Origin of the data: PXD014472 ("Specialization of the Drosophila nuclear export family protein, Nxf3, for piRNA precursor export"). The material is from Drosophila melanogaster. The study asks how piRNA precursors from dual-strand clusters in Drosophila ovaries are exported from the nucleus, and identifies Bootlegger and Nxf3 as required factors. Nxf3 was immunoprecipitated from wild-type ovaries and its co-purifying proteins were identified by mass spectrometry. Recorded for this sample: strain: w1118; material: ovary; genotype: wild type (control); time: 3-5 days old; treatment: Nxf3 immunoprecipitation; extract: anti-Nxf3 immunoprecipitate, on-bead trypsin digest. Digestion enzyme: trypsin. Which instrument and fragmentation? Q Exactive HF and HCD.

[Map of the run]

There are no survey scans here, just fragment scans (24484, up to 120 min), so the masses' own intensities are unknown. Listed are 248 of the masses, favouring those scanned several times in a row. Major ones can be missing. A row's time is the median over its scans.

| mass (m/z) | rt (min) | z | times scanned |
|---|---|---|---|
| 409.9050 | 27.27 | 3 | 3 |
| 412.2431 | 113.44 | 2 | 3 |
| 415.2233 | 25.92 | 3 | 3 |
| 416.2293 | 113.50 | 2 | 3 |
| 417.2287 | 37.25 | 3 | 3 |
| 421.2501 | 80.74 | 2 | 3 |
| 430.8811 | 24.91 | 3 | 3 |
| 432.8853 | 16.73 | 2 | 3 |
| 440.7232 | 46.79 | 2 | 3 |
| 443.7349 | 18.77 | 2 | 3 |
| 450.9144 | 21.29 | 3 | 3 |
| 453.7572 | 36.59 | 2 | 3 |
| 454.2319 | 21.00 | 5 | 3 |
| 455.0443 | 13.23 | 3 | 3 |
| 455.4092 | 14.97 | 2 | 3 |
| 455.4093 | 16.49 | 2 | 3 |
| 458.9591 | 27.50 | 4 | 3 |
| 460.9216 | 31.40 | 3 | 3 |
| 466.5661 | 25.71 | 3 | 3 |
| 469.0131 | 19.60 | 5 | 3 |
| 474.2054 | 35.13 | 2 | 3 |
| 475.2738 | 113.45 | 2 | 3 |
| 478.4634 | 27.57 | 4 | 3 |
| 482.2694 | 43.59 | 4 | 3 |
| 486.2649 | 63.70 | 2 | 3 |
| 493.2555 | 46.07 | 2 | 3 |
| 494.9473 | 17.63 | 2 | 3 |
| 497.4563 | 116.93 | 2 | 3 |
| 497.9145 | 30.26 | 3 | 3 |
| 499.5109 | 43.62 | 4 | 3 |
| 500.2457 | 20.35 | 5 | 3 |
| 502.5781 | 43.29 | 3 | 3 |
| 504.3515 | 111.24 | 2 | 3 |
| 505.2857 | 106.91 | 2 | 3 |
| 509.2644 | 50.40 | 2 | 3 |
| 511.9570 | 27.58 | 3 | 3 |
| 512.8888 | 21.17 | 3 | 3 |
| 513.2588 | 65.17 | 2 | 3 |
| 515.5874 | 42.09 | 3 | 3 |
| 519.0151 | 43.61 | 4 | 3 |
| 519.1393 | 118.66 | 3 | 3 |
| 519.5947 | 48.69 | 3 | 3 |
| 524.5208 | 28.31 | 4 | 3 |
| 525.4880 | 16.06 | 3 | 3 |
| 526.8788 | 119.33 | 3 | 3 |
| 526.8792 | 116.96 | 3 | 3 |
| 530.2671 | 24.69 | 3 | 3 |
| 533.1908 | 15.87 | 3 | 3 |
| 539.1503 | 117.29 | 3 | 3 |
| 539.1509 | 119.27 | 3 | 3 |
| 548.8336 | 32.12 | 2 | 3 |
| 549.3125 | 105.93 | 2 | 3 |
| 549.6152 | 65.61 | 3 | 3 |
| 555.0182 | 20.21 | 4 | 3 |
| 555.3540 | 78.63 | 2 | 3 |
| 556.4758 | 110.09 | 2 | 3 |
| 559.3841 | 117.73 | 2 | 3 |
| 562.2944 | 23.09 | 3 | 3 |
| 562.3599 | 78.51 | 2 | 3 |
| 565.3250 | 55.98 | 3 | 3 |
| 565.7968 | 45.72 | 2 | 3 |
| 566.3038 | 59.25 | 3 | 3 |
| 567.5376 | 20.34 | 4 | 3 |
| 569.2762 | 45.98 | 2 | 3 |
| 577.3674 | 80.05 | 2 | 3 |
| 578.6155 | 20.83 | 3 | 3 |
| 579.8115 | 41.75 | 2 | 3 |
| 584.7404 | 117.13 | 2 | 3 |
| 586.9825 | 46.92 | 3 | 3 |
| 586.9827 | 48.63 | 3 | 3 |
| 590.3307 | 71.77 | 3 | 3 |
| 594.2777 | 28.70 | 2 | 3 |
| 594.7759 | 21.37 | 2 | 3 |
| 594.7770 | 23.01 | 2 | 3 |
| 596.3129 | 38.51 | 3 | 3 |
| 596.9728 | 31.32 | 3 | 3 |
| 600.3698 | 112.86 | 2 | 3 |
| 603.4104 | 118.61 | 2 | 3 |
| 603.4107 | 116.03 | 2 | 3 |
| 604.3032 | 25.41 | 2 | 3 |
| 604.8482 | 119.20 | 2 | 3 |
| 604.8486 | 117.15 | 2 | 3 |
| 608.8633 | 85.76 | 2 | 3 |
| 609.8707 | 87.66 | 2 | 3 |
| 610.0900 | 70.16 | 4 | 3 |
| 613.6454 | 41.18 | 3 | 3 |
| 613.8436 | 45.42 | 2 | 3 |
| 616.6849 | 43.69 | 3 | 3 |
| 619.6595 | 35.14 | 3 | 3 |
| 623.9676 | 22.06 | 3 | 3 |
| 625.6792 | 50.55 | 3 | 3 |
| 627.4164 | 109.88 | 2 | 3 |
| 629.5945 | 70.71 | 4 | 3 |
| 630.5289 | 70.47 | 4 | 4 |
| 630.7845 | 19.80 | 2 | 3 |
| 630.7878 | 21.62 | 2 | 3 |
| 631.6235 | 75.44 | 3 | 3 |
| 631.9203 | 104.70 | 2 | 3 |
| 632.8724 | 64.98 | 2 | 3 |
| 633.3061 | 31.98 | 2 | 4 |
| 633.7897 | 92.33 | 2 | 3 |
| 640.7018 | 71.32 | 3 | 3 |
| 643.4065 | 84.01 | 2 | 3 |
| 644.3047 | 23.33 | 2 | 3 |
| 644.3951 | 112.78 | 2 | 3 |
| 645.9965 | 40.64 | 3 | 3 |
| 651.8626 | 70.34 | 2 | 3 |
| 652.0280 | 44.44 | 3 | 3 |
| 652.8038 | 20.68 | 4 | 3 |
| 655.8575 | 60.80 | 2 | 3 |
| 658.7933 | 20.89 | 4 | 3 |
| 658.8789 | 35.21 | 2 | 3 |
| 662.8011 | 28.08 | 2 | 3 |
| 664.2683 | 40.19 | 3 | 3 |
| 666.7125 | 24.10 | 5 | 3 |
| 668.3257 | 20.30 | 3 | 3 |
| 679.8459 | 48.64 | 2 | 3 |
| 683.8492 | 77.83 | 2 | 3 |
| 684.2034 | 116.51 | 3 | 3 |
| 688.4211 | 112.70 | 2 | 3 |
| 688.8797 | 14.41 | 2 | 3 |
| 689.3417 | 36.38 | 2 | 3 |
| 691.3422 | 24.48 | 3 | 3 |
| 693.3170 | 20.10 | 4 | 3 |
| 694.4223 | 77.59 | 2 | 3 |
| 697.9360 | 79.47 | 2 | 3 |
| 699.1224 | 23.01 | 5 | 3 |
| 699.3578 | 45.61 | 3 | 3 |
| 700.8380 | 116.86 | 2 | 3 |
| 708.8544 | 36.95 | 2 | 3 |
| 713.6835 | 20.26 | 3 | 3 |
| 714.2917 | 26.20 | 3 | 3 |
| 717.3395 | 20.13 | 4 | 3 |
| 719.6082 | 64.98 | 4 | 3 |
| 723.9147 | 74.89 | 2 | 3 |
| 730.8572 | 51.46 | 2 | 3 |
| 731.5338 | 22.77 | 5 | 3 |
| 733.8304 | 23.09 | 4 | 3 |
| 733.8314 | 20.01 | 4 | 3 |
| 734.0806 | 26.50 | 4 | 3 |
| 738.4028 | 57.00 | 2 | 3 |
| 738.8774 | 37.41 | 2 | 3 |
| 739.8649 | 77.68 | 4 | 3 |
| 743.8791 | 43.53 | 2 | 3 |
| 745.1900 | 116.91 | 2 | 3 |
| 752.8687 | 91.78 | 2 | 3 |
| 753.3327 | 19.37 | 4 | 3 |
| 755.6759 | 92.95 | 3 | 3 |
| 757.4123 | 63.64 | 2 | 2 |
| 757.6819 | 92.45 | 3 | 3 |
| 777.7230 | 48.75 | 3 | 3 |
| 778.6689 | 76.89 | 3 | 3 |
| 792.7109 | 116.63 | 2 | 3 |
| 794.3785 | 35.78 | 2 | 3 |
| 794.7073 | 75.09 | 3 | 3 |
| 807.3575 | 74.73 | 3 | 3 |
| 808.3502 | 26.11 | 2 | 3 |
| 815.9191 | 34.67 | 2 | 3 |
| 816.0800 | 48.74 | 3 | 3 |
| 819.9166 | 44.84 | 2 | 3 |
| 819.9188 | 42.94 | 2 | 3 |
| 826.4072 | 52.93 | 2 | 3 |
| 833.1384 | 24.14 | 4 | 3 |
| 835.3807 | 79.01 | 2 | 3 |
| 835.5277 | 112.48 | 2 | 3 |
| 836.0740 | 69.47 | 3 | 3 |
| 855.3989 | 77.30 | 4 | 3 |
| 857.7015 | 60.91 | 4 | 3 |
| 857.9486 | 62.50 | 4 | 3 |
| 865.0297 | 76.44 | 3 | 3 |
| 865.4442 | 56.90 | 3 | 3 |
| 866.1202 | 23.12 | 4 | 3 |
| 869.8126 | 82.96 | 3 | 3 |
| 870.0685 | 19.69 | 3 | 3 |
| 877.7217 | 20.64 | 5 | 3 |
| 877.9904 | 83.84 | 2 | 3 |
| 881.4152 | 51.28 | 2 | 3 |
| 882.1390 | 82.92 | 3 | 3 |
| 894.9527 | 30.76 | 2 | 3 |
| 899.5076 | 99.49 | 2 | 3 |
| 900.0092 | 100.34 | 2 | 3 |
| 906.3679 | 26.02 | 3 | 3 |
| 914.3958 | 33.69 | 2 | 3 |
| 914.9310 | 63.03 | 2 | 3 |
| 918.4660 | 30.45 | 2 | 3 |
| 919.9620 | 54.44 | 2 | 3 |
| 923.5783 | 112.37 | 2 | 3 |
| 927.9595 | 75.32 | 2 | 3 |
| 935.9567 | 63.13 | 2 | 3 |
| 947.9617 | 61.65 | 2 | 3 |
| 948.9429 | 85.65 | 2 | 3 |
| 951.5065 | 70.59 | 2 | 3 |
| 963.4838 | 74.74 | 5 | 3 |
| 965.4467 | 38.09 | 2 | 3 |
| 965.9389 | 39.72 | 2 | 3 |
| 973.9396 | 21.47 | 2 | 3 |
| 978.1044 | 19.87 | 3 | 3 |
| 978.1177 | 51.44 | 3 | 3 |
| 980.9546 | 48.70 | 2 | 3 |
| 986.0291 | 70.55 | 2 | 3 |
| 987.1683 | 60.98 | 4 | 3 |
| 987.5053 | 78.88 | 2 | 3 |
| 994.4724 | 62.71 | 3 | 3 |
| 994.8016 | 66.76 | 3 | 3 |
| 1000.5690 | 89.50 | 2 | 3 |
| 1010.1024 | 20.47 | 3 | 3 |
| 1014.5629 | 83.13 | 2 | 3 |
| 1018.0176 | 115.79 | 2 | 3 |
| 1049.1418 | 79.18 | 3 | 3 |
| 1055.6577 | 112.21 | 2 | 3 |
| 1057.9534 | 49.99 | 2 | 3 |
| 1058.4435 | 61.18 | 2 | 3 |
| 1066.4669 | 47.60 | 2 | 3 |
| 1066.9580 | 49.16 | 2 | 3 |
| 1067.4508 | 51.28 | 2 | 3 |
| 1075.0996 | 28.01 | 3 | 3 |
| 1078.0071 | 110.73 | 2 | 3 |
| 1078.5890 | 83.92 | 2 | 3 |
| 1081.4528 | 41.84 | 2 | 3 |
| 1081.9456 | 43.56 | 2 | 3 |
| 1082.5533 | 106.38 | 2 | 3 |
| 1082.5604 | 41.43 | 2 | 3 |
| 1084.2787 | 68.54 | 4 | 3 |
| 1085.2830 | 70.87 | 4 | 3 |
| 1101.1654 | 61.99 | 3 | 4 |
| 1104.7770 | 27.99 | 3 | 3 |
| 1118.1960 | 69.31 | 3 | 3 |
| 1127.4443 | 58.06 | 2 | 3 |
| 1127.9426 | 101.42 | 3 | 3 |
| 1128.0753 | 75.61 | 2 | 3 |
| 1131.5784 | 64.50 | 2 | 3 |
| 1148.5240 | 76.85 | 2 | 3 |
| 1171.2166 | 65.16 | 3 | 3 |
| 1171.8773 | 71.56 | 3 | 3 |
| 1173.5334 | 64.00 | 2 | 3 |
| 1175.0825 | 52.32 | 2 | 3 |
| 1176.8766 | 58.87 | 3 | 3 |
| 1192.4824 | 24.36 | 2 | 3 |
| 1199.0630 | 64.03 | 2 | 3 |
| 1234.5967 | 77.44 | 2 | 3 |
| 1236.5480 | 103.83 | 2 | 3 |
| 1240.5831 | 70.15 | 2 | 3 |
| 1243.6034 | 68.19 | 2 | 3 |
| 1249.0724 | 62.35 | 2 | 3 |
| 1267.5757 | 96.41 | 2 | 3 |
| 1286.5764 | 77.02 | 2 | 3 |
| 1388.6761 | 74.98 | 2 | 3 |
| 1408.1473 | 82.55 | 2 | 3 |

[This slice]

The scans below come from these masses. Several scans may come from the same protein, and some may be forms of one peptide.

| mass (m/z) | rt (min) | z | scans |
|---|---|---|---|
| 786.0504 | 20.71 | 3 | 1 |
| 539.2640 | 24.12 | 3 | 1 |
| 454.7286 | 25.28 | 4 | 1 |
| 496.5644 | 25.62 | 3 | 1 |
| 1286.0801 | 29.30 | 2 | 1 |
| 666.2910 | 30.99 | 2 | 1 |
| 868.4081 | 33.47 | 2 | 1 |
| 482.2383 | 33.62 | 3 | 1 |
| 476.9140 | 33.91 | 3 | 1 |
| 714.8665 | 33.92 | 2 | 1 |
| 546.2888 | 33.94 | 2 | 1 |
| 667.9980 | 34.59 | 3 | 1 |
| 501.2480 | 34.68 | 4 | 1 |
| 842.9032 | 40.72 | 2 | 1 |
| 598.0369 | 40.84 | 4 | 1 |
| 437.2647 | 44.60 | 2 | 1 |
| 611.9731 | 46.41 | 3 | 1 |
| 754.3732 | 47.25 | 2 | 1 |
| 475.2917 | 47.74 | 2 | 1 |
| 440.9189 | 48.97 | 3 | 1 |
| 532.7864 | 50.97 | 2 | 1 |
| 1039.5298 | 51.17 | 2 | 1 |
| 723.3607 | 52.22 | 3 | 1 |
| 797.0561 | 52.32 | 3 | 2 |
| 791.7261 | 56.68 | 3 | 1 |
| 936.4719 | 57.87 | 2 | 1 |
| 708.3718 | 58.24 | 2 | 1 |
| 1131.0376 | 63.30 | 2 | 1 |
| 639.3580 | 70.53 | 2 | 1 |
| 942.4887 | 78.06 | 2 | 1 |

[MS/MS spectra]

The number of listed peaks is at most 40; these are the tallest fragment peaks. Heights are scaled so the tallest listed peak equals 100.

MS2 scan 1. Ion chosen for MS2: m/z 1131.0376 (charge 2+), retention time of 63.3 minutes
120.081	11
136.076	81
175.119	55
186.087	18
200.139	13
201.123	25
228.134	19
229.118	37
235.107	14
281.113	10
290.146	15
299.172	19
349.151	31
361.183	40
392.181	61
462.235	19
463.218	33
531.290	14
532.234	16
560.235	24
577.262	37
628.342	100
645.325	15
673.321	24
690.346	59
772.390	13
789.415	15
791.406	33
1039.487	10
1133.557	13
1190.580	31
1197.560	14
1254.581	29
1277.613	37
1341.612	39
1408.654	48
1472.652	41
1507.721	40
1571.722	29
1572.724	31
Candidates:
1. DLYANIVMSGGTTM[Oxidation]YPGIADR, 99%
Matched peaks: 136.076 immonium Y, 175.119 y1, 186.087 int AN, 200.139 int NI-CO, 201.123 a2, 228.134 int NI, 229.118 b2, 235.107 int YA, 290.146 y2, 299.172 int ANI, 349.151 int YAN, 361.183 y3, 392.181 b3, 462.235 int LYAN, 463.218 b4, 531.290 y5, 560.235 b5-NH3, 577.262 b5, 628.342 y6, 673.321 b6-NH3, 690.346 b6, 772.390 b7-NH3, 789.415 b7, 791.406 y7, 1039.487 y9, 1133.557 y11-CH4SO, 1190.580 y12-CH4SO, 1197.560 y11, 1254.581 y12, 1277.613 y13-CH4SO, 1341.612 y13, 1408.654 y14-CH4SO, 1472.652 y14, 1507.721 y15-CH4SO, 1571.722 y15, 1572.724 y15 13C

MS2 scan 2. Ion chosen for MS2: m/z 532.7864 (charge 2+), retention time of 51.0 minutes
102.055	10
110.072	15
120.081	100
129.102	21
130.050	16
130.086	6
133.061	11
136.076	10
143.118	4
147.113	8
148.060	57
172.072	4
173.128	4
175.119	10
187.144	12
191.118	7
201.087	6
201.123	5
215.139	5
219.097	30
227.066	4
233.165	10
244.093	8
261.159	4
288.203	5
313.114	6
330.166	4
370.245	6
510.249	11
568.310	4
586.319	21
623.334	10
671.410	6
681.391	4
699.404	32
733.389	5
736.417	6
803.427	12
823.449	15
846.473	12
Candidates:
1. KGAITDIFAE, 99%
Matched peaks: 102.055 immonium E, 120.081 immonium F, 130.050 y1-H2O, 148.060 y1, 187.144 int IT-CO, 201.087 y2-H2O, 215.139 int IT, 219.097 y2, 233.165 int IF-CO, 261.159 int IF, 330.166 int ITD, 370.245 b4, 568.310 b6-H2O, 586.319 b6, 671.410 a7, 681.391 b7-H2O, 699.404 b7, 846.473 b8

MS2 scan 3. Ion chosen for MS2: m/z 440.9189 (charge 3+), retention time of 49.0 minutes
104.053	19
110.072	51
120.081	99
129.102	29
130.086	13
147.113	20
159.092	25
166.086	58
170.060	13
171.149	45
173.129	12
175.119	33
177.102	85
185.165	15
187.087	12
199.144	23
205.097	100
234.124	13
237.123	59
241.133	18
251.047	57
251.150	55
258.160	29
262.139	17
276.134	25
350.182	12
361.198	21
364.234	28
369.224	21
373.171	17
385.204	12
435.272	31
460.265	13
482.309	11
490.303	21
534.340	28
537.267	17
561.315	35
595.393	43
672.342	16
Candidates:
1. LHIAVPETVWR, 99%
Matched peaks: 110.072 immonium H, 159.092 immonium W, 175.119 y1, 251.150 b2, 361.198 y2, 364.234 b3, 385.204 y6-H2O++, 435.272 b4, 460.265 y3, 534.340 b5, 561.315 y4, 672.342 y5-H2O

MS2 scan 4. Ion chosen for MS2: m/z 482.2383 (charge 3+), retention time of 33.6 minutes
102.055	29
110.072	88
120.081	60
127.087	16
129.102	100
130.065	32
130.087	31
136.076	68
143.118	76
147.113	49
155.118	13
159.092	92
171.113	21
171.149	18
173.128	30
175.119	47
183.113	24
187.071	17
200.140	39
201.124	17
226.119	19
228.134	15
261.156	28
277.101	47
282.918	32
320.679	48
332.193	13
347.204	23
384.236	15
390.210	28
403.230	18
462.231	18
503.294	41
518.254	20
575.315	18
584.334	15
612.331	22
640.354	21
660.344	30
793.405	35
Candidates:
1. NIRPMWEDAANK, 99%
Matched peaks: 102.055 immonium E, 129.102 y1-H2O, 130.087 y1-NH3, 147.113 y1, 159.092 immonium W, 200.140 a2, 228.134 b2, 261.156 y2, 332.193 y3, 384.236 b3, 403.230 y4, 518.254 y5, 584.334 a5, 612.331 b5

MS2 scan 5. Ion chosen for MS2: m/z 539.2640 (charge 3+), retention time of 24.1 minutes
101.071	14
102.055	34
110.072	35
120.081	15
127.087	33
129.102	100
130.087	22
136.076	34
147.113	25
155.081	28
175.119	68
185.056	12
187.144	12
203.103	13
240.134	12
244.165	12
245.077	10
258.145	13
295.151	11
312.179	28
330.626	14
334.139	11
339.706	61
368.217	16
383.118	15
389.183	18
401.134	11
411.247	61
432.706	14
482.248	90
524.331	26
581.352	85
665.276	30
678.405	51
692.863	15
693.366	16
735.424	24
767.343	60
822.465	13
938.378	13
Candidates:
1. KEEYDESGPGIVHR, 99%
Matched peaks: 102.055 immonium E, 110.072 immonium H, 127.087 int GP-CO, 136.076 immonium Y, 155.081 int GP, 175.119 y1, 240.134 b2-H2O, 245.077 int DE, 258.145 b2, 295.151 y2-NH3, 312.179 y2, 339.706 y6++, 368.217 y7++, 411.247 y3, 524.331 y4, 581.352 y5, 665.276 b5, 678.405 y6, 735.424 y7, 822.465 y8, 938.378 b8

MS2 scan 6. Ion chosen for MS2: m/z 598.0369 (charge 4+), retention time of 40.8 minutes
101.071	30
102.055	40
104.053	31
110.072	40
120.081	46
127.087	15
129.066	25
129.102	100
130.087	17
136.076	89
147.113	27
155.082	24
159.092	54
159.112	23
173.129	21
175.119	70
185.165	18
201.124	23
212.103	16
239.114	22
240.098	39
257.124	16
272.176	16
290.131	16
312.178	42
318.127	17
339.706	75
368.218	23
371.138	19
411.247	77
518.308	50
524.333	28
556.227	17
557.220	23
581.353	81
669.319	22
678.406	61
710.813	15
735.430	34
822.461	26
Relative to scan 5, this peptide measures about 773.35 Da heavier. The peaks in common include that scan's y3, y4, y5, y6, y6++, y7, y7++ and y8.
Candidates:
1. QQMWISKEEYDESGPGIVHR, 90%
Matched peaks: 101.071 a1, 102.055 immonium E, 104.053 immonium M, 110.072 immonium H, 127.087 int GP-CO, 136.076 immonium Y, 155.082 int GP, 159.092 immonium W, 173.129 int IS-CO, 175.119 y1, 201.124 int IS, 212.103 int GPG, 239.114 b2-H2O, 240.098 b2-NH3, 257.124 b2, 290.131 int MW-CO, 312.178 y2, 318.127 int MW, 339.706 y6++, 368.218 y7++, 371.138 b3-NH3, 411.247 y3, 524.333 y4, 557.220 b4-NH3, 581.353 y5, 669.319 b5-H2O, 678.406 y6, 710.813 b11-H2O++, 735.430 y7, 822.461 y8

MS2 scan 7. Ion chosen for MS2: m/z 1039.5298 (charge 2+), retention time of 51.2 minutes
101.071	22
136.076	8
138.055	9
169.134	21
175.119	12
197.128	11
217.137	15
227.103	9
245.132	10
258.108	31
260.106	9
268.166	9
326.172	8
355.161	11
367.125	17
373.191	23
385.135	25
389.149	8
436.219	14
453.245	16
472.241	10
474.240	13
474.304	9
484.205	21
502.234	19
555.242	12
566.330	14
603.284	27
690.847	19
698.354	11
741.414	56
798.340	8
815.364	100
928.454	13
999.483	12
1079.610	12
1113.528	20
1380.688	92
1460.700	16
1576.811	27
Candidates:
1. LMQEPVPGINAIPDENNAR, 90%
Matched peaks: 101.071 immonium Q, 169.134 int PV-CO, 175.119 y1, 197.128 int PV, 217.137 a2, 227.103 int EP, 245.132 b2, 258.108 int QE, 260.106 int MQ, 268.166 int PGI, 326.172 int EPV, 355.161 int QEP, 373.191 b3, 389.149 int MQE, 453.245 int PGINA, 474.240 y4, 502.234 b4, 566.330 int PGINAI, 603.284 y5, 690.847 y13++, 698.354 b6, 798.340 y7-NH3, 815.364 y7, 928.454 y8, 999.483 y9, 1113.528 y10, 1380.688 y13, 1576.811 y15

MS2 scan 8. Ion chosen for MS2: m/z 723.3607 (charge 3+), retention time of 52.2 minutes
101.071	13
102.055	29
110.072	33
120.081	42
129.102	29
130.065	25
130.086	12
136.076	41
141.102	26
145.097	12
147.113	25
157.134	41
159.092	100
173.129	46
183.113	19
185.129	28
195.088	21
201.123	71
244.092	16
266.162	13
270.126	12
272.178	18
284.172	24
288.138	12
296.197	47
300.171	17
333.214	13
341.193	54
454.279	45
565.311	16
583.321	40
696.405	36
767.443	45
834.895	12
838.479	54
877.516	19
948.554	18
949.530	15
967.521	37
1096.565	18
Candidates:
1. ISIWTADGNNEEAALEIGHK, 99%
Matched peaks: 102.055 immonium E, 110.072 immonium H, 129.102 y1-H2O, 130.086 y1-NH3, 147.113 y1, 157.134 int AL-CO, 159.092 immonium W, 173.129 a2, 183.113 b2-H2O, 185.129 int AL, 195.088 int GH, 201.123 b2, 244.092 int NE, 266.162 y2-H2O, 272.178 int IW-CO, 284.172 y2, 296.197 b3-H2O, 300.171 int IW, 341.193 y3, 454.279 y4, 565.311 y5-H2O, 583.321 y5, 696.405 y6, 767.443 y7, 834.895 y16++, 838.479 y8, 967.521 y9, 1096.565 y10

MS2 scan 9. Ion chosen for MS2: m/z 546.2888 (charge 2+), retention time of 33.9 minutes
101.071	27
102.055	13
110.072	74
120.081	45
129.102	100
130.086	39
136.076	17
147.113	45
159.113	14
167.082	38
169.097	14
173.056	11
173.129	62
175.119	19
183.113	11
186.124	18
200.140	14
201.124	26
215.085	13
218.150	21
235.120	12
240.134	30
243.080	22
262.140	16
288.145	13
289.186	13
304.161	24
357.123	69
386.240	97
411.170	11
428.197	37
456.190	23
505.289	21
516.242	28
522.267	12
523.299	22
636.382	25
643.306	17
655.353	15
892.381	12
Candidates:
1. [Gln->pyro-Glu]-QMNVLHPAAK, 99%
Matched peaks: 101.071 immonium Q, 110.072 immonium H, 129.102 y1-H2O, 130.086 y1-NH3, 147.113 y1, 169.097 int PA, 200.140 y2-H2O, 201.124 y2-NH3, 215.085 a2, 218.150 y2, 235.120 int HP, 240.134 int PAA, 243.080 b2, 289.186 y3, 357.123 b3, 386.240 y4, 428.197 a4, 456.190 b4, 523.299 y5, 636.382 y6

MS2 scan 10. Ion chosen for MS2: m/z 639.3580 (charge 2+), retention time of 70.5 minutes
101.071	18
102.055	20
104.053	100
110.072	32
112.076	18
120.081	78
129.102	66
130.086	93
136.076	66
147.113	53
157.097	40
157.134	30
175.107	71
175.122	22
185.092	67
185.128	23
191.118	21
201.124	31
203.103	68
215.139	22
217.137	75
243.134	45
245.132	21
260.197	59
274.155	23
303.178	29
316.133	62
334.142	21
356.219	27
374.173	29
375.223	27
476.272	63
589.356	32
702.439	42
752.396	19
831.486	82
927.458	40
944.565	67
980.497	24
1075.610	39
Candidates:
1. TTMIELITDLK, 99%
Matched peaks: 102.055 immonium E, 104.053 immonium M, 129.102 y1-H2O, 130.086 y1-NH3, 147.113 y1, 175.107 a2, 185.092 b2-H2O, 203.103 b2, 215.139 int IT, 217.137 int MI-CO, 243.134 int IE, 245.132 int MI, 260.197 y2, 316.133 b3-H2O, 334.142 b3, 356.219 int IEL, 374.173 int MIE, 375.223 y3, 476.272 y4, 589.356 y5, 702.439 y6, 831.486 y7, 944.565 y8, 1075.610 y9

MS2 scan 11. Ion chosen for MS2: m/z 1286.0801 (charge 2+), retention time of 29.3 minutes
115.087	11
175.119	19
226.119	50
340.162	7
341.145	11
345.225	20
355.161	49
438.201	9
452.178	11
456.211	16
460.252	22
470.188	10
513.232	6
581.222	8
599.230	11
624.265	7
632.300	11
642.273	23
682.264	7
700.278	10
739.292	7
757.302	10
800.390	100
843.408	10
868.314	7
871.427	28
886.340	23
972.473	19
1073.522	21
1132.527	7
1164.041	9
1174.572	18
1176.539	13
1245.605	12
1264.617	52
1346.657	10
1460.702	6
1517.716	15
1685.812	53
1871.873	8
Candidates:
1. EDPQETGEPAGNTATTTAPAGDDAVR, 99%
Matched peaks: 175.119 y1, 226.119 int PQ, 340.162 int PAGN, 341.145 int DPQ, 345.225 y3, 355.161 int PQE, 452.178 b4-H2O, 456.211 int PQET, 460.252 y4, 470.188 b4, 513.232 int PQETG, 581.222 b5-H2O, 599.230 b5, 632.300 y6, 642.273 int PQETGE, 682.264 b6-H2O, 700.278 b6, 739.292 b7-H2O, 757.302 b7, 800.390 y8, 843.408 y18++, 871.427 y9, 886.340 b8, 972.473 y10, 1073.522 y11, 1164.041 y24++, 1174.572 y12, 1245.605 y13, 1346.657 y14, 1460.702 y15, 1517.716 y16, 1685.812 y18, 1871.873 y20

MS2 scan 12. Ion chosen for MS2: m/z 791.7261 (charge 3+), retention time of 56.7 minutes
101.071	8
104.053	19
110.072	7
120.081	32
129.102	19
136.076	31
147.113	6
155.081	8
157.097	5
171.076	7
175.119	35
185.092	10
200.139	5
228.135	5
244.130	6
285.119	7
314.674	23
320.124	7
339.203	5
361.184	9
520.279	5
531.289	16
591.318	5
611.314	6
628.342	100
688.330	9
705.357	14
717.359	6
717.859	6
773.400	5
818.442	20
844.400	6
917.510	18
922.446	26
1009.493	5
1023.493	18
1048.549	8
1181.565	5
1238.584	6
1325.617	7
Relative to scan 1, this peptide measures about 112.10 Da heavier. The peaks in common include that scan's y1, y3, y5 and y6.
Candidates:
1. KDLYANIVMSGGTTMYPGIADR, 99%
Matched peaks: 104.053 immonium M, 136.076 immonium Y, 155.081 int PG, 175.119 y1, 200.139 int NI-CO, 228.135 int NI, 244.130 b2, 314.674 y6++, 339.203 b3-H2O, 361.184 y3, 520.279 b4, 531.289 y5, 591.318 b5, 611.314 y6-NH3, 628.342 y6, 688.330 b6-NH3, 705.357 b6, 717.359 b14-H2O++, 717.859 b14-H2O++ 13C, 773.400 y7-H2O, 818.442 b7, 917.510 b8, 922.446 y8, 1023.493 y9, 1048.549 b9, 1181.565 y11, 1238.584 y12, 1325.617 y13

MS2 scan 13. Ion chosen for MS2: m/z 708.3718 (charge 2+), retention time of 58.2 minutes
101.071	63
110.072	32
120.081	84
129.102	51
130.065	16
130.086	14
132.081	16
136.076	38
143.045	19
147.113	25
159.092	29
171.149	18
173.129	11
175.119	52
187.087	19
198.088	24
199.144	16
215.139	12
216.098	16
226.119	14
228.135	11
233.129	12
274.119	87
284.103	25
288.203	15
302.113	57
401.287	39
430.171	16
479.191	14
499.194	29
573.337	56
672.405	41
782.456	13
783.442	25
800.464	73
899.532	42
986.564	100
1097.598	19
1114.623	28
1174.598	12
Candidates:
1. DWQSVQVGDIIR, 99%
Matched peaks: 101.071 immonium Q, 159.092 immonium W, 175.119 y1, 198.088 int QS-H2O, 216.098 int QS, 228.135 int VQ, 274.119 a2, 284.103 b2-H2O, 288.203 y2, 302.113 b2, 401.287 y3, 430.171 b3, 499.194 b4-H2O, 573.337 y5, 672.405 y6, 782.456 y7-H2O, 783.442 y7-NH3, 800.464 y7, 899.532 y8, 986.564 y9, 1097.598 y10-NH3, 1114.623 y10

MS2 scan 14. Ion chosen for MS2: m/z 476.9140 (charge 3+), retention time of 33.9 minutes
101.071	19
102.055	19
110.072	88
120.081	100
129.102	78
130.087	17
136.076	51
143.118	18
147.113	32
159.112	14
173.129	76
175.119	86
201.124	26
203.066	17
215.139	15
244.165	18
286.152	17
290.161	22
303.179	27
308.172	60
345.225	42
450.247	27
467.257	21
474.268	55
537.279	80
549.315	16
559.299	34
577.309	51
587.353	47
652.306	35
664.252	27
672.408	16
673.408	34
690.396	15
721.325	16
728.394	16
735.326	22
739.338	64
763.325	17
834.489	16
Candidates:
1. GLHPTAISDSFQR, 99%
Matched peaks: 101.071 immonium Q, 110.072 immonium H, 120.081 immonium F, 143.118 a2, 173.129 int IS-CO, 175.119 y1, 201.124 int IS, 203.066 int SD, 286.152 y2-NH3, 290.161 b3-H2O, 303.179 y2, 308.172 b3, 450.247 y3, 537.279 y4, 549.315 a6, 559.299 b6-H2O, 577.309 b6, 652.306 y5, 690.396 b7, 721.325 y6-H2O, 739.338 y6

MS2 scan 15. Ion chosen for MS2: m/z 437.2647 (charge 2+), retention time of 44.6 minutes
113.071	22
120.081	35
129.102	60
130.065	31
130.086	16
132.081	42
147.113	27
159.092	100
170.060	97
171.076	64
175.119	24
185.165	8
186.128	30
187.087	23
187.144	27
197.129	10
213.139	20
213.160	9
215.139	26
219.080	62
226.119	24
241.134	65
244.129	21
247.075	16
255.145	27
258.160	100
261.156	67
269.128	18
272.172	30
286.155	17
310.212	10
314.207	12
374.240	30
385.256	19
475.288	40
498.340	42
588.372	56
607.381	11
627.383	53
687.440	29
Candidates:
1. WVITLNK, 99%
Matched peaks: 129.102 y1-H2O, 130.086 y1-NH3, 147.113 y1, 159.092 immonium W, 244.129 y2-NH3, 258.160 a2, 261.156 y2, 286.155 b2, 314.207 int VIT, 374.240 y3, 475.288 y4, 588.372 y5, 687.440 y6

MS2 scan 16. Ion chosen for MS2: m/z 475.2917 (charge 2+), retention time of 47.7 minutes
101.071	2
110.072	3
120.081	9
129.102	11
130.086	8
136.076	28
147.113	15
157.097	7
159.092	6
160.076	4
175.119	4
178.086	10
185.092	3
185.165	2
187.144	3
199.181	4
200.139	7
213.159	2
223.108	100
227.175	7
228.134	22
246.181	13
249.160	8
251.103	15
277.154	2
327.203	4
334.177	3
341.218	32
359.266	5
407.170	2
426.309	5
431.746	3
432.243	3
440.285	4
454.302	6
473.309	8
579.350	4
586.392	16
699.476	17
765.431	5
Candidates:
1. SYILNIVK, 99%
Matched peaks: 129.102 y1-H2O, 130.086 y1-NH3, 136.076 immonium Y, 147.113 y1, 185.165 int IV-CO, 199.181 int IL-CO, 200.139 int LN-CO, 213.159 int IV, 223.108 a2, 227.175 int IL, 228.134 int LN, 246.181 y2, 249.160 int YI-CO, 251.103 b2, 277.154 int YI, 327.203 int NIV, 341.218 int ILN, 359.266 y3, 440.285 int LNIV, 454.302 int ILNI, 473.309 y4, 586.392 y5, 699.476 y6

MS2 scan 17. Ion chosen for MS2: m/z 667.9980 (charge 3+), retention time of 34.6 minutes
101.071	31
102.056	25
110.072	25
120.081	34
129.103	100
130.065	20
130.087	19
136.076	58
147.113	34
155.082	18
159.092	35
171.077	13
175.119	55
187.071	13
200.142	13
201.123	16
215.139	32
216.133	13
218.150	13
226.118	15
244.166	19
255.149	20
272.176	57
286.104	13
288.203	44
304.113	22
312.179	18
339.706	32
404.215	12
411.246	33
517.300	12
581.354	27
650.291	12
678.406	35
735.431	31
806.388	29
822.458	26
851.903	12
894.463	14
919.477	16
Against scan 5, the neutral mass is about 386.20 Da heavier. Recurring here: that scan's y1, y2, y3, y5, y6, y6++, y7 and y8.
Candidates:
1. WISKEEYDESGPGIVHR, 99%
Matched peaks: 102.056 immonium E, 110.072 immonium H, 136.076 immonium Y, 155.082 int GP, 159.092 immonium W, 175.119 y1, 201.123 int IS, 216.133 int SK, 272.176 a2, 312.179 y2, 339.706 y6++, 411.246 y3, 581.354 y5, 678.406 y6, 735.431 y7, 822.458 y8, 851.903 y15++

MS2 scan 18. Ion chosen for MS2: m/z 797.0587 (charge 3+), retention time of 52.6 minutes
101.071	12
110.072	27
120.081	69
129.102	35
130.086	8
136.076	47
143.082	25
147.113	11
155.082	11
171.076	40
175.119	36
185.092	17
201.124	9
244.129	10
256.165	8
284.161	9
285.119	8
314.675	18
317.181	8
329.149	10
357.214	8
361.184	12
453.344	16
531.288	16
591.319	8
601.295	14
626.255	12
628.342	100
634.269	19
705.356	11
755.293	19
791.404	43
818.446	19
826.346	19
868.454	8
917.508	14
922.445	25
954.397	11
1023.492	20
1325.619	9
Compared with scan 12, the neutral mass is about 16.00 Da heavier. Shared peaks include that scan's y1, y3, y5, y6, y6++, y8, y9 and y13.
Candidates:
1. KDLYANIVM[Oxidation]SGGTTMYPGIADR, 99%
Matched peaks: 136.076 immonium Y, 155.082 int PG, 175.119 y1, 244.129 b2, 314.675 y6++, 357.214 b3, 361.184 y3, 531.288 y5, 591.319 b5, 628.342 y6, 705.356 b6, 791.404 y7, 818.446 b7, 917.508 b8, 922.445 y8, 1023.492 y9, 1325.619 y13

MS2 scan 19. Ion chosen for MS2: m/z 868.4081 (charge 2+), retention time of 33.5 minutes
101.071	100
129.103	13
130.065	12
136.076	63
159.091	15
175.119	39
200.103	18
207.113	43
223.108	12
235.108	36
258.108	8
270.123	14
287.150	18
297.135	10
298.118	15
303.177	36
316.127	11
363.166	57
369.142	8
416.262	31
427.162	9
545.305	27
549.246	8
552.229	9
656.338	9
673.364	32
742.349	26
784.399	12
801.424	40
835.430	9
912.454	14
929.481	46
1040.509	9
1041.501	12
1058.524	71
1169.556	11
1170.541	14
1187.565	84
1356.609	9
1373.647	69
Candidates:
1. YAQWEEQQQEIQR, 99%
Matched peaks: 101.071 immonium Q, 136.076 immonium Y, 159.091 immonium W, 175.119 y1, 200.103 int AQ, 207.113 a2, 235.108 b2, 258.108 int EQ, 298.118 int WE-H2O, 303.177 y2, 316.127 int WE, 363.166 b3, 416.262 y3, 545.305 y4, 549.246 b4, 656.338 y5-NH3, 673.364 y5, 742.349 y11-H2O++, 784.399 y6-NH3, 801.424 y6, 912.454 y7-NH3, 929.481 y7, 1040.509 y8-H2O, 1041.501 y8-NH3, 1058.524 y8, 1169.556 y9-H2O, 1170.541 y9-NH3, 1187.565 y9, 1356.609 y10-NH3, 1373.647 y10

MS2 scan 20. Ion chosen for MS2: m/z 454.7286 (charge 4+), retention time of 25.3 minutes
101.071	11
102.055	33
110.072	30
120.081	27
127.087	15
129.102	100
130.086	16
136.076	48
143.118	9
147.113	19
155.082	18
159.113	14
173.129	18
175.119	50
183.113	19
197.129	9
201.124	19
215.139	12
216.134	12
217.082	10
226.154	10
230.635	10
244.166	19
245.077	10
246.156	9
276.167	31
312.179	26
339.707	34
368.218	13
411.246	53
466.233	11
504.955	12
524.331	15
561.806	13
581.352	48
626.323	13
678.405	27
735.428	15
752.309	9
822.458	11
Compared with scan 17, this peptide measures about 186.09 Da lighter. The peaks in common include scan 17's y1, y2, y3, y5, y6, y6++, y7 and y8.
Candidates:
1. ISKEEYDESGPGIVHR, 99%
Matched peaks: 102.055 immonium E, 110.072 immonium H, 127.087 int GP-CO, 136.076 immonium Y, 155.082 int GP, 173.129 a2, 175.119 y1, 183.113 b2-H2O, 201.124 b2, 216.134 int SK, 217.082 int ES, 245.077 int DE, 312.179 y2, 339.707 y6++, 368.218 y7++, 411.246 y3, 524.331 y4, 581.352 y5, 678.405 y6, 735.428 y7, 822.458 y8

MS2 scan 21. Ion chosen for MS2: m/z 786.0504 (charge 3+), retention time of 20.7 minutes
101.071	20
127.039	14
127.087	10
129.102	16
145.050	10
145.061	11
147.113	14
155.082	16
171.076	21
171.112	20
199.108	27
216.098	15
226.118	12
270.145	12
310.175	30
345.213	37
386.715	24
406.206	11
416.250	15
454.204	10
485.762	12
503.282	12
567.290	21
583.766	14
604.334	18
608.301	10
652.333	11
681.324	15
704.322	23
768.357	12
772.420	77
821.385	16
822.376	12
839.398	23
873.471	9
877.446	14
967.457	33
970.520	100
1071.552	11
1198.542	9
Candidates:
1. SQTHLNSAQSGSSTPTPATSAPTK, 99%
Matched peaks: 101.071 immonium Q, 129.102 y1-H2O, 145.061 int SG, 147.113 y1, 171.112 int TP-CO, 199.108 int TP, 216.098 b2, 270.145 int TPA, 345.213 y3, 386.715 y8++, 416.250 y4, 454.204 b4, 485.762 y10++, 503.282 y5, 567.290 b5, 604.334 y6, 681.324 b6, 768.357 b7, 772.420 y8, 821.385 b8-H2O, 822.376 b8-NH3, 839.398 b8, 873.471 y9, 967.457 b9, 970.520 y10, 1071.552 y11, 1198.542 b12

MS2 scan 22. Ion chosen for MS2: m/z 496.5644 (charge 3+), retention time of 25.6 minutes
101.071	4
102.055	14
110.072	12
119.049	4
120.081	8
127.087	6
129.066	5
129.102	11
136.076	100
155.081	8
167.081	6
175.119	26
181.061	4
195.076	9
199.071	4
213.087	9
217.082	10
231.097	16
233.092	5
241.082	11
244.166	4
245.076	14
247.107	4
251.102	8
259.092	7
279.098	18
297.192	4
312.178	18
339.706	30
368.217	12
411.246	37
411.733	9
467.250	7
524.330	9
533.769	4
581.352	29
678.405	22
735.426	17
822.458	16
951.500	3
Compared with scan 5, this peptide measures about 128.10 Da lighter. Recurring here: scan 5's y3, y4, y5, y6, y6++, y7, y7++ and y8.
Candidates:
1. EEYDESGPGIVHR, 99%
Matched peaks: 102.055 a1, 110.072 immonium H, 127.087 int GP-CO, 136.076 immonium Y, 155.081 int GP, 175.119 y1, 199.071 int ES-H2O, 217.082 int ES, 231.097 a2, 241.082 b2-H2O, 245.076 int DE, 251.102 int YD-CO, 259.092 b2, 279.098 int YD, 312.178 y2, 339.706 y6++, 368.217 y7++, 411.246 y3, 411.733 y8++, 467.250 y9-H2O++, 524.330 y4, 533.769 y10++, 581.352 y5, 678.405 y6, 735.426 y7, 822.458 y8, 951.500 y9

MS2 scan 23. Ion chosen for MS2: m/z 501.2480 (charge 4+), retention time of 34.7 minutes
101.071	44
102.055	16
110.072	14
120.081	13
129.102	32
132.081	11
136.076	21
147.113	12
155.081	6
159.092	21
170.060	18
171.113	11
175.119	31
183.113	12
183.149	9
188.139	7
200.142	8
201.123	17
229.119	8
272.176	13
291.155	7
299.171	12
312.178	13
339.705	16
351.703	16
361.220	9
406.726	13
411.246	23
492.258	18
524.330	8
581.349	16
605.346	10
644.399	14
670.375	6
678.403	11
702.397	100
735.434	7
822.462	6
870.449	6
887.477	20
Same neutral mass as scan 17, at another charge and at about the same time. Recurring here: scan 17's y1, y2, y3, y5, y6, y6++ and y8.
Candidates:
1. WISKEEYDESGPGIVHR, 99%
Matched peaks: 102.055 immonium E, 110.072 immonium H, 136.076 immonium Y, 159.092 immonium W, 175.119 y1, 272.176 a2, 312.178 y2, 339.705 y6++, 411.246 y3, 524.330 y4, 581.349 y5, 678.403 y6, 822.462 y8

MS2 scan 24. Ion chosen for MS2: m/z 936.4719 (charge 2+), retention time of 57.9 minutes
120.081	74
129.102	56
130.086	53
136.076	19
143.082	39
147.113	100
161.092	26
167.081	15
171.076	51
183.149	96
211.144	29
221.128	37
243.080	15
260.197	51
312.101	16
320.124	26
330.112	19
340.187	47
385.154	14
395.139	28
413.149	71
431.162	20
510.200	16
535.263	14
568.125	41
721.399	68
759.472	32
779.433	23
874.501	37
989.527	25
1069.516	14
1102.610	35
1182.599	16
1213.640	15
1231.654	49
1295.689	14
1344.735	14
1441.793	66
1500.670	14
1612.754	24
Candidates:
1. [Gln->pyro-Glu]-QMSTPIELDDRETLIK, 99%
Matched peaks: 129.102 y1-H2O, 130.086 y1-NH3, 147.113 y1, 183.149 int PI-CO, 211.144 int PI, 243.080 b2, 260.197 y2, 312.101 b3-H2O, 330.112 b3, 340.187 int PIE, 413.149 b4-H2O, 431.162 b4, 510.200 b5-H2O, 721.399 y12++, 759.472 y6, 874.501 y7, 989.527 y8, 1102.610 y9, 1213.640 y10-H2O, 1231.654 y10, 1344.735 y11, 1441.793 y12, 1612.754 b14

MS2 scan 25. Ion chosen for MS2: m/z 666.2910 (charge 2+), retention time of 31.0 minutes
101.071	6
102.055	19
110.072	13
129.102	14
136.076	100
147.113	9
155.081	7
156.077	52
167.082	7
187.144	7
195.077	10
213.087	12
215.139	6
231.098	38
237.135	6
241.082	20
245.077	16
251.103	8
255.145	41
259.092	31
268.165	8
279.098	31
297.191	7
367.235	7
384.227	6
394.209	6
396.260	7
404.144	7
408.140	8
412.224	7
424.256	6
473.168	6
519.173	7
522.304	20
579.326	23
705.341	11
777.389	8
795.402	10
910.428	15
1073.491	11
Compared with scan 22, this peptide measures about 156.10 Da lighter. The peaks in common include scan 22's b2. Shifted by that mass: that scan's y2 to 156.077 (y1 here), y3 to 255.145 (y2 here), y6 to 522.304 (y5 here), y7 to 579.326 (y6 here), y9 to 795.402 (y8 here).
Candidates:
1. EEYDESGPGIVH, 99%
Matched peaks: 102.055 a1, 110.072 immonium H, 136.076 immonium Y, 155.081 int GP, 156.077 y1, 231.098 a2, 237.135 y2-H2O, 241.082 b2-H2O, 245.077 int DE, 251.103 int YD-CO, 255.145 y2, 259.092 b2, 268.165 int PGI, 279.098 int YD, 367.235 int PGIV, 404.144 b3-H2O, 408.140 int EYD, 519.173 b4-H2O, 522.304 y5, 579.326 y6, 777.389 y8-H2O, 795.402 y8, 910.428 y9, 1073.491 y10

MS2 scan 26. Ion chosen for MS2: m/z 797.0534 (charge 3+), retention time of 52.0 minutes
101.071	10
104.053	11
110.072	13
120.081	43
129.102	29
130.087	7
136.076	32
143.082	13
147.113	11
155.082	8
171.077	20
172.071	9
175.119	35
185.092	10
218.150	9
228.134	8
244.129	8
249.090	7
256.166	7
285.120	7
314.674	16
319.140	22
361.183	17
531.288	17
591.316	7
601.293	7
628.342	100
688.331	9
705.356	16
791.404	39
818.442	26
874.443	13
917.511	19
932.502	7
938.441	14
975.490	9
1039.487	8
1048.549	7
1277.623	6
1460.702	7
The same precursor as scan 18. A modification may sit on another residue here, which would move the fragments between the two sites. Shared peaks include that scan's b7, b8, y1, y3, y5, y6, y6++ and y7.
Candidates:
1. KDLYANIVMSGGTTM[Oxidation]YPGIADR, 99%
Matched peaks: 104.053 immonium M, 136.076 immonium Y, 155.082 int PG, 175.119 y1, 228.134 int NI, 244.129 b2, 249.090 int TM[Oxidation], 314.674 y6++, 361.183 y3, 531.288 y5, 591.316 b5, 628.342 y6, 688.331 b6-NH3, 705.356 b6, 791.404 y7, 818.442 b7, 874.443 y8-CH4SO, 917.511 b8, 938.441 y8, 975.490 y9-CH4SO, 1039.487 y9, 1048.549 b9

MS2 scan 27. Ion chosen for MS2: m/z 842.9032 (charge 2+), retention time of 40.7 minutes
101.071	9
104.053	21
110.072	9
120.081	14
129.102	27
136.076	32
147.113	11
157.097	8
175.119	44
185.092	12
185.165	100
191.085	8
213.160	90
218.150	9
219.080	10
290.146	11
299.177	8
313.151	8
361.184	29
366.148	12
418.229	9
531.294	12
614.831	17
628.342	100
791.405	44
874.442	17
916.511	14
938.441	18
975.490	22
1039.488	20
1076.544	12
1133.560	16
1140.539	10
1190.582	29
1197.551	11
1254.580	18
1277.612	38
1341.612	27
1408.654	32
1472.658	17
Against scan 1, this peptide measures about 576.27 Da lighter. The peaks in common include scan 1's y5, y6, y7, y9, y11, y12, y13 and y14.
Candidates:
1. IVMSGGTTM[Oxidation]YPGIADR, 99%
Matched peaks: 104.053 immonium M, 136.076 immonium Y, 175.119 y1, 185.165 a2, 191.085 int MS-CO, 213.160 b2, 219.080 int MS, 290.146 y2, 361.184 y3, 531.294 y5, 628.342 y6, 791.405 y7, 874.442 y8-CH4SO, 938.441 y8, 975.490 y9-CH4SO, 1039.488 y9, 1076.544 y10-CH4SO, 1133.560 y11-CH4SO, 1140.539 y10, 1190.582 y12-CH4SO, 1197.551 y11, 1254.580 y12, 1277.612 y13-CH4SO, 1341.612 y13, 1408.654 y14-CH4SO, 1472.658 y14

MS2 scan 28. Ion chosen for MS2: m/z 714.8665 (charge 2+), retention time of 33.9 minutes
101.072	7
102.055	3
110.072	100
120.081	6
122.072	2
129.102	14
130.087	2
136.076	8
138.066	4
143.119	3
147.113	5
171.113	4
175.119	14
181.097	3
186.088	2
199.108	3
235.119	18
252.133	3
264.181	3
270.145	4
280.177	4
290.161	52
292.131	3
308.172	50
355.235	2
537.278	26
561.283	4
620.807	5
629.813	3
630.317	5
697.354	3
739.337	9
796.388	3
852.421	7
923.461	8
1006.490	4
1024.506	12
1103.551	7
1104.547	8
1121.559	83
Same neutral mass as scan 14, at another charge and at about the same time. The peaks in common include that scan's b3, y1, y4 and y6.
Candidates:
1. GLHPTAISDSFQR, 99%
Matched peaks: 101.072 immonium Q, 110.072 immonium H, 120.081 immonium F, 143.119 a2, 171.113 b2, 175.119 y1, 181.097 int PT-H2O, 199.108 int PT, 235.119 int HP, 252.133 int PTA-H2O, 270.145 int PTA, 280.177 a3, 290.161 b3-H2O, 308.172 b3, 537.278 y4, 561.283 y10++, 620.807 y11-H2O++, 629.813 y11++, 739.337 y6, 852.421 y7, 923.461 y8, 1006.490 y9-H2O, 1024.506 y9, 1103.551 y10-H2O, 1104.547 y10-H2O 13C, 1121.559 y10

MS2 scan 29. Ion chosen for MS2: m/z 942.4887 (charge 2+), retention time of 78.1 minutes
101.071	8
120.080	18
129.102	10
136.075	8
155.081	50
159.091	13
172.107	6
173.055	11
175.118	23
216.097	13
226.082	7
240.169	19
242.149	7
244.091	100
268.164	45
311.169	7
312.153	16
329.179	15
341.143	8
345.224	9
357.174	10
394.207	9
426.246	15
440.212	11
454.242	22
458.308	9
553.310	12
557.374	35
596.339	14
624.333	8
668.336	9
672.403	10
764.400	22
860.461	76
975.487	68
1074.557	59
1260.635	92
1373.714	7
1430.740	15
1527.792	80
Candidates:
1. GDALPGIWVDGMDVLAVR, 99%
Matched peaks: 155.081 int PG, 159.091 immonium W, 173.055 b2, 175.118 y1, 216.097 a3, 226.082 b3-H2O, 244.091 b3, 268.164 int LPG, 329.179 a4, 345.224 y3, 357.174 b4, 454.242 int PGIW, 458.308 y4, 553.310 int PGIWV, 557.374 y5, 596.339 a7, 624.333 b7, 668.336 int PGIWVD, 672.403 y6, 764.400 y14++, 860.461 y8, 975.487 y9, 1074.557 y10, 1260.635 y11, 1373.714 y12, 1430.740 y13, 1527.792 y14

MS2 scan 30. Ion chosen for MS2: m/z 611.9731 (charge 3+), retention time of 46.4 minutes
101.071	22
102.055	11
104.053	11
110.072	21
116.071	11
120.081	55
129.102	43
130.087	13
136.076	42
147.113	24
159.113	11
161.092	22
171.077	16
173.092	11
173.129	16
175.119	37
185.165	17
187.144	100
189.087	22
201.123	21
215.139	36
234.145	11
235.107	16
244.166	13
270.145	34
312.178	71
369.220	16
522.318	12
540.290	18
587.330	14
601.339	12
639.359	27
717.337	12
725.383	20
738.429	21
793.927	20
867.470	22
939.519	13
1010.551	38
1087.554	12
Candidates:
1. TSVLSGDSGYEVVLDHR, 99%
Matched peaks: 102.055 immonium E, 110.072 immonium H, 136.076 immonium Y, 161.092 a2, 171.077 b2-H2O, 175.119 y1, 189.087 b2, 270.145 b3-H2O, 312.178 y2, 540.290 y4, 639.359 y5, 717.337 y13++, 738.429 y6, 867.470 y7, 1087.554 y9

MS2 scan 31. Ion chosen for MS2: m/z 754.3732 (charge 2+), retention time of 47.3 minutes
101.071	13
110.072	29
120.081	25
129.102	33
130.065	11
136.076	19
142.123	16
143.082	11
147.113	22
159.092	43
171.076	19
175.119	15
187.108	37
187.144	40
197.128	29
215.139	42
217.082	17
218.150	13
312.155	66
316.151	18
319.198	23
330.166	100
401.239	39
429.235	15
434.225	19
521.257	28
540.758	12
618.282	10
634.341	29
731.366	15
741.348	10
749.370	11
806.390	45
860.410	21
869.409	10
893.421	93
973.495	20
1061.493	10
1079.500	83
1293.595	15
Candidates:
1. LTDVWSGDLSDTAK, 99%
Matched peaks: 129.102 y1-H2O, 147.113 y1, 159.092 immonium W, 187.144 a2, 197.128 b2-H2O, 215.139 b2, 217.082 int TD, 218.150 y2, 312.155 b3-H2O, 316.151 int TDV, 319.198 y3, 330.166 b3, 401.239 a4, 429.235 b4, 434.225 y4, 521.257 y5, 634.341 y6, 749.370 y7, 806.390 y8, 893.421 y9, 1061.493 y10-H2O, 1079.500 y10, 1293.595 y12

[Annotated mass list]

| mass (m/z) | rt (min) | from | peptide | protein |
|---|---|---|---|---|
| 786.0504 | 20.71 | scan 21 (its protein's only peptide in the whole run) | SQTHLNSAQSGSSTPTPATSAPTK | SMSr (rests on one peptide) |
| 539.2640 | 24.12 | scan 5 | KEEYDESGPGIVHR | Act57B |
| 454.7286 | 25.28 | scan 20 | ISKEEYDESGPGIVHR | Act57B |
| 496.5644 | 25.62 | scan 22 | EEYDESGPGIVHR | Act57B |
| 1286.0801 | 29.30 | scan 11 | EDPQETGEPAGNTATTTAPAGDDAVR | eIF4E1 |
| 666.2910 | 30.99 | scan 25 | EEYDESGPGIVH | Act57B |
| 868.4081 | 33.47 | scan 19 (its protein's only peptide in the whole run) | YAQWEEQQQEIQR | crn (rests on one peptide) |
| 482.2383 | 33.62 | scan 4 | NIRPMWEDAANK | eIF4E1 |
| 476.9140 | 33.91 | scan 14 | GLHPTAISDSFQR | CCT4 |
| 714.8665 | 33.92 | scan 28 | GLHPTAISDSFQR | CCT4 |
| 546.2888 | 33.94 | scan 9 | [Gln->pyro-Glu]-QMNVLHPAAK | CCT4 |
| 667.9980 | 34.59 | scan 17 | WISKEEYDESGPGIVHR | Act57B |
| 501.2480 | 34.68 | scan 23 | WISKEEYDESGPGIVHR | Act57B |
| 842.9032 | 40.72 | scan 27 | IVMSGGTTM[Oxidation]YPGIADR | Act57B (or a close relative) |
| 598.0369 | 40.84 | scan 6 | QQMWISKEEYDESGPGIVHR | Act57B |
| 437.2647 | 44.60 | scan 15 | WVITLNK | eIF4E1 |
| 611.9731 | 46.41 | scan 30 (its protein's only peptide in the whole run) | TSVLSGDSGYEVVLDHR | Lethal (2) k14505, isoform A (Q9VID7) (rests on one peptide) |
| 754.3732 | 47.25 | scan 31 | LTDVWSGDLSDTAK | Rrp5 |
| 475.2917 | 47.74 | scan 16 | SYILNIVK | CCT4 |
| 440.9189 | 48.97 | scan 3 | LHIAVPETVWR | Rrp5 |
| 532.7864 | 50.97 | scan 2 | KGAITDIFAE | CCT4 |
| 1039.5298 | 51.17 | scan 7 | LMQEPVPGINAIPDENNAR | ben |
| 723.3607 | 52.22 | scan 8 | ISIWTADGNNEEAALEIGHK | eIF4E1 |
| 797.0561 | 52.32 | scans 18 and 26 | KDLYANIVM[Oxidation]SGGTTMYPGIADR | Act57B (or a close relative) |
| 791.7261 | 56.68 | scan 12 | KDLYANIVMSGGTTMYPGIADR | Act57B (or a close relative) |
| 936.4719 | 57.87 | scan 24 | [Gln->pyro-Glu]-QMSTPIELDDRETLIK | CCT4 |
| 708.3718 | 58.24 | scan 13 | DWQSVQVGDIIR | Rrp5 |
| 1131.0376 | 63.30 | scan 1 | DLYANIVMSGGTTM[Oxidation]YPGIADR | Act57B (or a close relative) |
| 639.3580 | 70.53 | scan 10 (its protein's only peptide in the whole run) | TTMIELITDLK | mTor (rests on one peptide) |
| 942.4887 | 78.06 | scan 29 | GDALPGIWVDGMDVLAVR | Pdha1 |

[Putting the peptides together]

- Scans 1, 5, 6, 12, 17, 18, 20, 22, 23, 25, 26 and 27: 9 peptides of Actin-57B (Act57B, P53501). These scans cover residues 292-313 and 354-373 of its 376 residues. 3 of the peptides could also come from a close relative.
- Scans 2, 9, 14, 16, 24 and 28: 5 peptides of T-complex protein 1 subunit delta (CCT4, Q9VK69). These scans cover residues 73-82, 120-132, 143-158, 275-282 and 490-499 of its 533 residues.
- Scans 3, 13 and 31: 3 peptides of rRNA biogenesis protein RRP5 (Rrp5, Q9VC94). These scans cover residues 692-703, 772-785 and 962-972 of its 1430 residues.
- Scans 4, 8, 11 and 15: 4 peptides of Eukaryotic translation initiation factor 4E1 (eIF4E1, P48598). These scans cover residues 49-74, 141-152, 157-163 and 205-224 of its 259 residues.